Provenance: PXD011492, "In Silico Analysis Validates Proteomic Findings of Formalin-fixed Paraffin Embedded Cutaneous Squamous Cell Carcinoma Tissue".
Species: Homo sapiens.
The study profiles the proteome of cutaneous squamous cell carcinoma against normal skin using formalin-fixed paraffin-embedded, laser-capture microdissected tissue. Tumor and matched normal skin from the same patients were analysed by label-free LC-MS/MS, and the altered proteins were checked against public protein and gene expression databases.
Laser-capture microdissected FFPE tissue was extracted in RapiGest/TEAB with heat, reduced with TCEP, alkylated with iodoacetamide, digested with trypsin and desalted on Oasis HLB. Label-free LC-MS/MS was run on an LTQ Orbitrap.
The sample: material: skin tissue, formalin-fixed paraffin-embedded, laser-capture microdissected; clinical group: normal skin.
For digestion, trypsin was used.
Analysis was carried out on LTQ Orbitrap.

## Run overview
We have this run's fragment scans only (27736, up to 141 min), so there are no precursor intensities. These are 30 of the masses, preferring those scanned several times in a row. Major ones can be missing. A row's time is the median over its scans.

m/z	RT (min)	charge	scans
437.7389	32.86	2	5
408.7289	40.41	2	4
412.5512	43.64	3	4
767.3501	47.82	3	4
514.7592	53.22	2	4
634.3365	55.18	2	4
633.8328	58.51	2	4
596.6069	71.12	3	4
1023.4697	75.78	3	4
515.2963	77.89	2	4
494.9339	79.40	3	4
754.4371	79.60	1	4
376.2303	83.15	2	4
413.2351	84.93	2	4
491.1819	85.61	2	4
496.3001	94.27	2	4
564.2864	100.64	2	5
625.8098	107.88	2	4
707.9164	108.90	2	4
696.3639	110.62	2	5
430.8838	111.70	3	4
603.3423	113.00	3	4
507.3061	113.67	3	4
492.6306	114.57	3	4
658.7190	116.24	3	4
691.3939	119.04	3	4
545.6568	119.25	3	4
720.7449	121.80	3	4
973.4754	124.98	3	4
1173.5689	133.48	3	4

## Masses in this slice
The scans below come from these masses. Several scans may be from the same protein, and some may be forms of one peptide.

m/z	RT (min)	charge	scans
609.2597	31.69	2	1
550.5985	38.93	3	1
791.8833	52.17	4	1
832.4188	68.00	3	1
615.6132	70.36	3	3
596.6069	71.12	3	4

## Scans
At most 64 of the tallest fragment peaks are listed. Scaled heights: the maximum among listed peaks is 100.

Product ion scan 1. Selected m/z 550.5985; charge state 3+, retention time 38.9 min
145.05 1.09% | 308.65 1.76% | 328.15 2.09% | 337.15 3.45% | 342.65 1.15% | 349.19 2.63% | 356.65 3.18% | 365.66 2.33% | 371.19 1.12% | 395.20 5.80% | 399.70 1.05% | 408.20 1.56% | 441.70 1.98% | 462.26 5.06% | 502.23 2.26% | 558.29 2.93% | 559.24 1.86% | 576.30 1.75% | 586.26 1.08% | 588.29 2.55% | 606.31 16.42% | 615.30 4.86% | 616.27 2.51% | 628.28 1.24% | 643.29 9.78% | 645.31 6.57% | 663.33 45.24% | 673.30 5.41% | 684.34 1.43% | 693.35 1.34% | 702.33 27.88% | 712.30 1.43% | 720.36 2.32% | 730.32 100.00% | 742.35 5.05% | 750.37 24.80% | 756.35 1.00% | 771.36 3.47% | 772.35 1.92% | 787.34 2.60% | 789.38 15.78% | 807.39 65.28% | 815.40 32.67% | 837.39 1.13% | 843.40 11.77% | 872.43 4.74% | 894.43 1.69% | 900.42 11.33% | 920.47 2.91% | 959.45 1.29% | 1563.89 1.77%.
Fragment ions: -
Proposed sequence: no peptide assigned

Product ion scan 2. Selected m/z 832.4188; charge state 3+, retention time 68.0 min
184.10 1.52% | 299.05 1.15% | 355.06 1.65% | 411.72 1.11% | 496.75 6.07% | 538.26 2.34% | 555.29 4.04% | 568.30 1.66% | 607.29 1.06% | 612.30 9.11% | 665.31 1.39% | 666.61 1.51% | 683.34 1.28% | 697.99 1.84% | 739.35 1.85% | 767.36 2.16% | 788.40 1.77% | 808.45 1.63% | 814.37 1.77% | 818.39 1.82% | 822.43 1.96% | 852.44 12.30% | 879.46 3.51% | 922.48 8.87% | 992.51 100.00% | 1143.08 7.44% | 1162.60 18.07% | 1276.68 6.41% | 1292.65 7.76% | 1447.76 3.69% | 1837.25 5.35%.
Fragment ions: y20²⁺ at 992.51; y11 at 1162.60; y6 at 612.30; y5 at 555.29; y5-NH3 at 538.26
Proposed sequence: KGRP[Oxidation]GPP[Oxidation]GVPGMP[Oxidation]GPIGWPGPEGPR - 0.15; else KGRP[Oxidation]GPP[Oxidation]GVP[Oxidation]GMPGPIGWPGPEGPR - 0.15
The peaks do not settle the modification site.

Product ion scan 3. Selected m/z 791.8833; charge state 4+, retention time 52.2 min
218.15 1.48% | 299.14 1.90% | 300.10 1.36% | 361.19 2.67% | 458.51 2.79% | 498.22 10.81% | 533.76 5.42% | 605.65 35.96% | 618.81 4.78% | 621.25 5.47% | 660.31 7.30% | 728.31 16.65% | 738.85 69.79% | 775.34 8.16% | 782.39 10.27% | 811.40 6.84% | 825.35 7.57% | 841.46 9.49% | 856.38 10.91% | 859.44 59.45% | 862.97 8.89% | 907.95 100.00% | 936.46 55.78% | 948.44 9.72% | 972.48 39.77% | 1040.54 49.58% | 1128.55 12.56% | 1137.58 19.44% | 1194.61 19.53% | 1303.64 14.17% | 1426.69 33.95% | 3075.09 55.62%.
Fragment ions: y20²⁺ at 907.95; y19²⁺ at 859.44; y21²⁺ at 936.46; y10 at 1040.54; y20³⁺ at 605.65; y12 at 1194.61; y11 at 1137.58; b10 at 856.38; y17²⁺ at 782.39; y3 at 361.19; b4 at 299.14
Proposed sequence: GAP[Oxidation]GEKGEGGPP[Oxidation]GVAGPPGGSGPAGPP[Oxidation]GPQGVKGER - 0.35

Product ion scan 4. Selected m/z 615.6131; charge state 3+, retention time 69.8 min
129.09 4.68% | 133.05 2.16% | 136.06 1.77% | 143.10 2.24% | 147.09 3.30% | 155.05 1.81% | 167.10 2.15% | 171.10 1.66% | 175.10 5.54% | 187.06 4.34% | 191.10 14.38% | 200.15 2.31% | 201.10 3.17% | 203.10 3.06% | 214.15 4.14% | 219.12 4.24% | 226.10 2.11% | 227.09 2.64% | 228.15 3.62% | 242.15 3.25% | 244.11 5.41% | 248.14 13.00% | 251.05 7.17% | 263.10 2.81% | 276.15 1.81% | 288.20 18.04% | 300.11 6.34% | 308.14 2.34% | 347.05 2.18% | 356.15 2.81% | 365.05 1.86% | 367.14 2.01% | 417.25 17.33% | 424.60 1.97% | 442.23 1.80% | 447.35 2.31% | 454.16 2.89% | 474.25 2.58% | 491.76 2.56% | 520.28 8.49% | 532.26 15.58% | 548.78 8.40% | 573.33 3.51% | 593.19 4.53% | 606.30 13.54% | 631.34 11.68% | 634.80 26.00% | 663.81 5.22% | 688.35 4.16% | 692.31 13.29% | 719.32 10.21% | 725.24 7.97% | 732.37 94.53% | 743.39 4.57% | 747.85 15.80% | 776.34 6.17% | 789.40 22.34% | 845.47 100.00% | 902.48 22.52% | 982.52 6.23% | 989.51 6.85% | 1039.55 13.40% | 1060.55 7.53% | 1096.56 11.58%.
Fragment ions: y7 at 845.47; y6 at 732.37; y2 at 288.20; y3 at 417.25; y4 at 532.26; y11²⁺ at 606.30; y9 at 1039.55; a2 at 248.14; y5 at 631.34; y13-NH3²⁺ at 719.32; y9²⁺ at 520.28; y8 at 982.52; y14-H2O²⁺ at 776.34; y12²⁺ at 663.81; y8²⁺ at 491.76
Proposed sequence: [Carbamidomethyl]-AFDQDGDGHITVDELR - 0.65

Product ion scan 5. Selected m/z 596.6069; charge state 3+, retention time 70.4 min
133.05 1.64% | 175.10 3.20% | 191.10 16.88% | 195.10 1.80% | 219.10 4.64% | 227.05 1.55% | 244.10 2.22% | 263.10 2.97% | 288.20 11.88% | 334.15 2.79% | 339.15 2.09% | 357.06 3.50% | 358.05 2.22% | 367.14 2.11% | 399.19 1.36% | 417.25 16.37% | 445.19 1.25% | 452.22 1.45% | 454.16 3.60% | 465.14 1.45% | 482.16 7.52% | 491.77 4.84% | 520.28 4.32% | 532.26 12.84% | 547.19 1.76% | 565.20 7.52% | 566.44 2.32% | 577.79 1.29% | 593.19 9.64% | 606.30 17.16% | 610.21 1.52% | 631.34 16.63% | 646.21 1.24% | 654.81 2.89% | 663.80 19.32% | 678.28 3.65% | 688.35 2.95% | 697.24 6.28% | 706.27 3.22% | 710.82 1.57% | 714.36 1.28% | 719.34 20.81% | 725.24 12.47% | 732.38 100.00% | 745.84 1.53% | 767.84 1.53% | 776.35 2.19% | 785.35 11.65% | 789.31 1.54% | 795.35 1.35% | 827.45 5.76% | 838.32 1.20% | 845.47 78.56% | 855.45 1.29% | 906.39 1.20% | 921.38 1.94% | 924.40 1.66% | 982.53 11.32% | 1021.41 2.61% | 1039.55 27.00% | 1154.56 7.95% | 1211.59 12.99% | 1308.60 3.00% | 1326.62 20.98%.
Fragment ions: y6 at 732.38; y7 at 845.47; y9 at 1039.55; y12 at 1326.62; y13-NH3²⁺ at 719.34; y12²⁺ at 663.80; y11²⁺ at 606.30; y5 at 631.34; y3 at 417.25; y11 at 1211.59; y4 at 532.26; y2 at 288.20; y14²⁺ at 785.35; y8 at 982.53; y10 at 1154.56; y7-H2O at 827.45; y8²⁺ at 491.77; y9²⁺ at 520.28; y12-H2O at 1308.60; int FD at 263.10; y12-H2O²⁺ at 654.81; b3 at 334.15; y14-H2O²⁺ at 776.35; y10²⁺ at 577.79; y6-H2O at 714.36
Proposed sequence: AFDQDGDGHITVDELR - 0.99

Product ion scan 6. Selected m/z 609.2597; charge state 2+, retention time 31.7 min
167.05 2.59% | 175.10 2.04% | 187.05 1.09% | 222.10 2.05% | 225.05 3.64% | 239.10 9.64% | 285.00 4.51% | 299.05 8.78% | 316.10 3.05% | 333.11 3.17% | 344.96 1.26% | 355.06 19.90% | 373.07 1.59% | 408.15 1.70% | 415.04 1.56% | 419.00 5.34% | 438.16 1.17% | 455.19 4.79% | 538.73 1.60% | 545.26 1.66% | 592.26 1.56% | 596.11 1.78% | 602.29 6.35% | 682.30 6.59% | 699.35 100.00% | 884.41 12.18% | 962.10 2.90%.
Fragment ions: y7 at 699.35; y9 at 884.41; y7-NH3 at 682.30; y6 at 602.29; b5-CH4SO at 455.19; b3-H2O at 316.10; y5 at 545.26
Proposed sequence: GEM[Oxidation]GQPGPSGER - 0.90

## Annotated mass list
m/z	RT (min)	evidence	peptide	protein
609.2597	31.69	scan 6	GEM[Oxidation]GQPGPSGER	COL7A1
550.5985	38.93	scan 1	unknown	-
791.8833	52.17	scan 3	GAP[Oxidation]GEKGEGGPP[Oxidation]GVAGPPGGSGPAGPP[Oxidation]GPQGVKGER (only a guess)	COL3A1, if the peptide is right
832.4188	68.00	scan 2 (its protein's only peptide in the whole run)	KGRP[Oxidation]GPP[Oxidation]GVPGMP[Oxidation]GPIGWPGPEGPR (only a guess)	COLQ, if the peptide is right (rests on one peptide)
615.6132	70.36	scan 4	[Carbamidomethyl]-AFDQDGDGHITVDELR (uncertain)	CALML5, if the peptide is right
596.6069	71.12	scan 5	AFDQDGDGHITVDELR	CALML5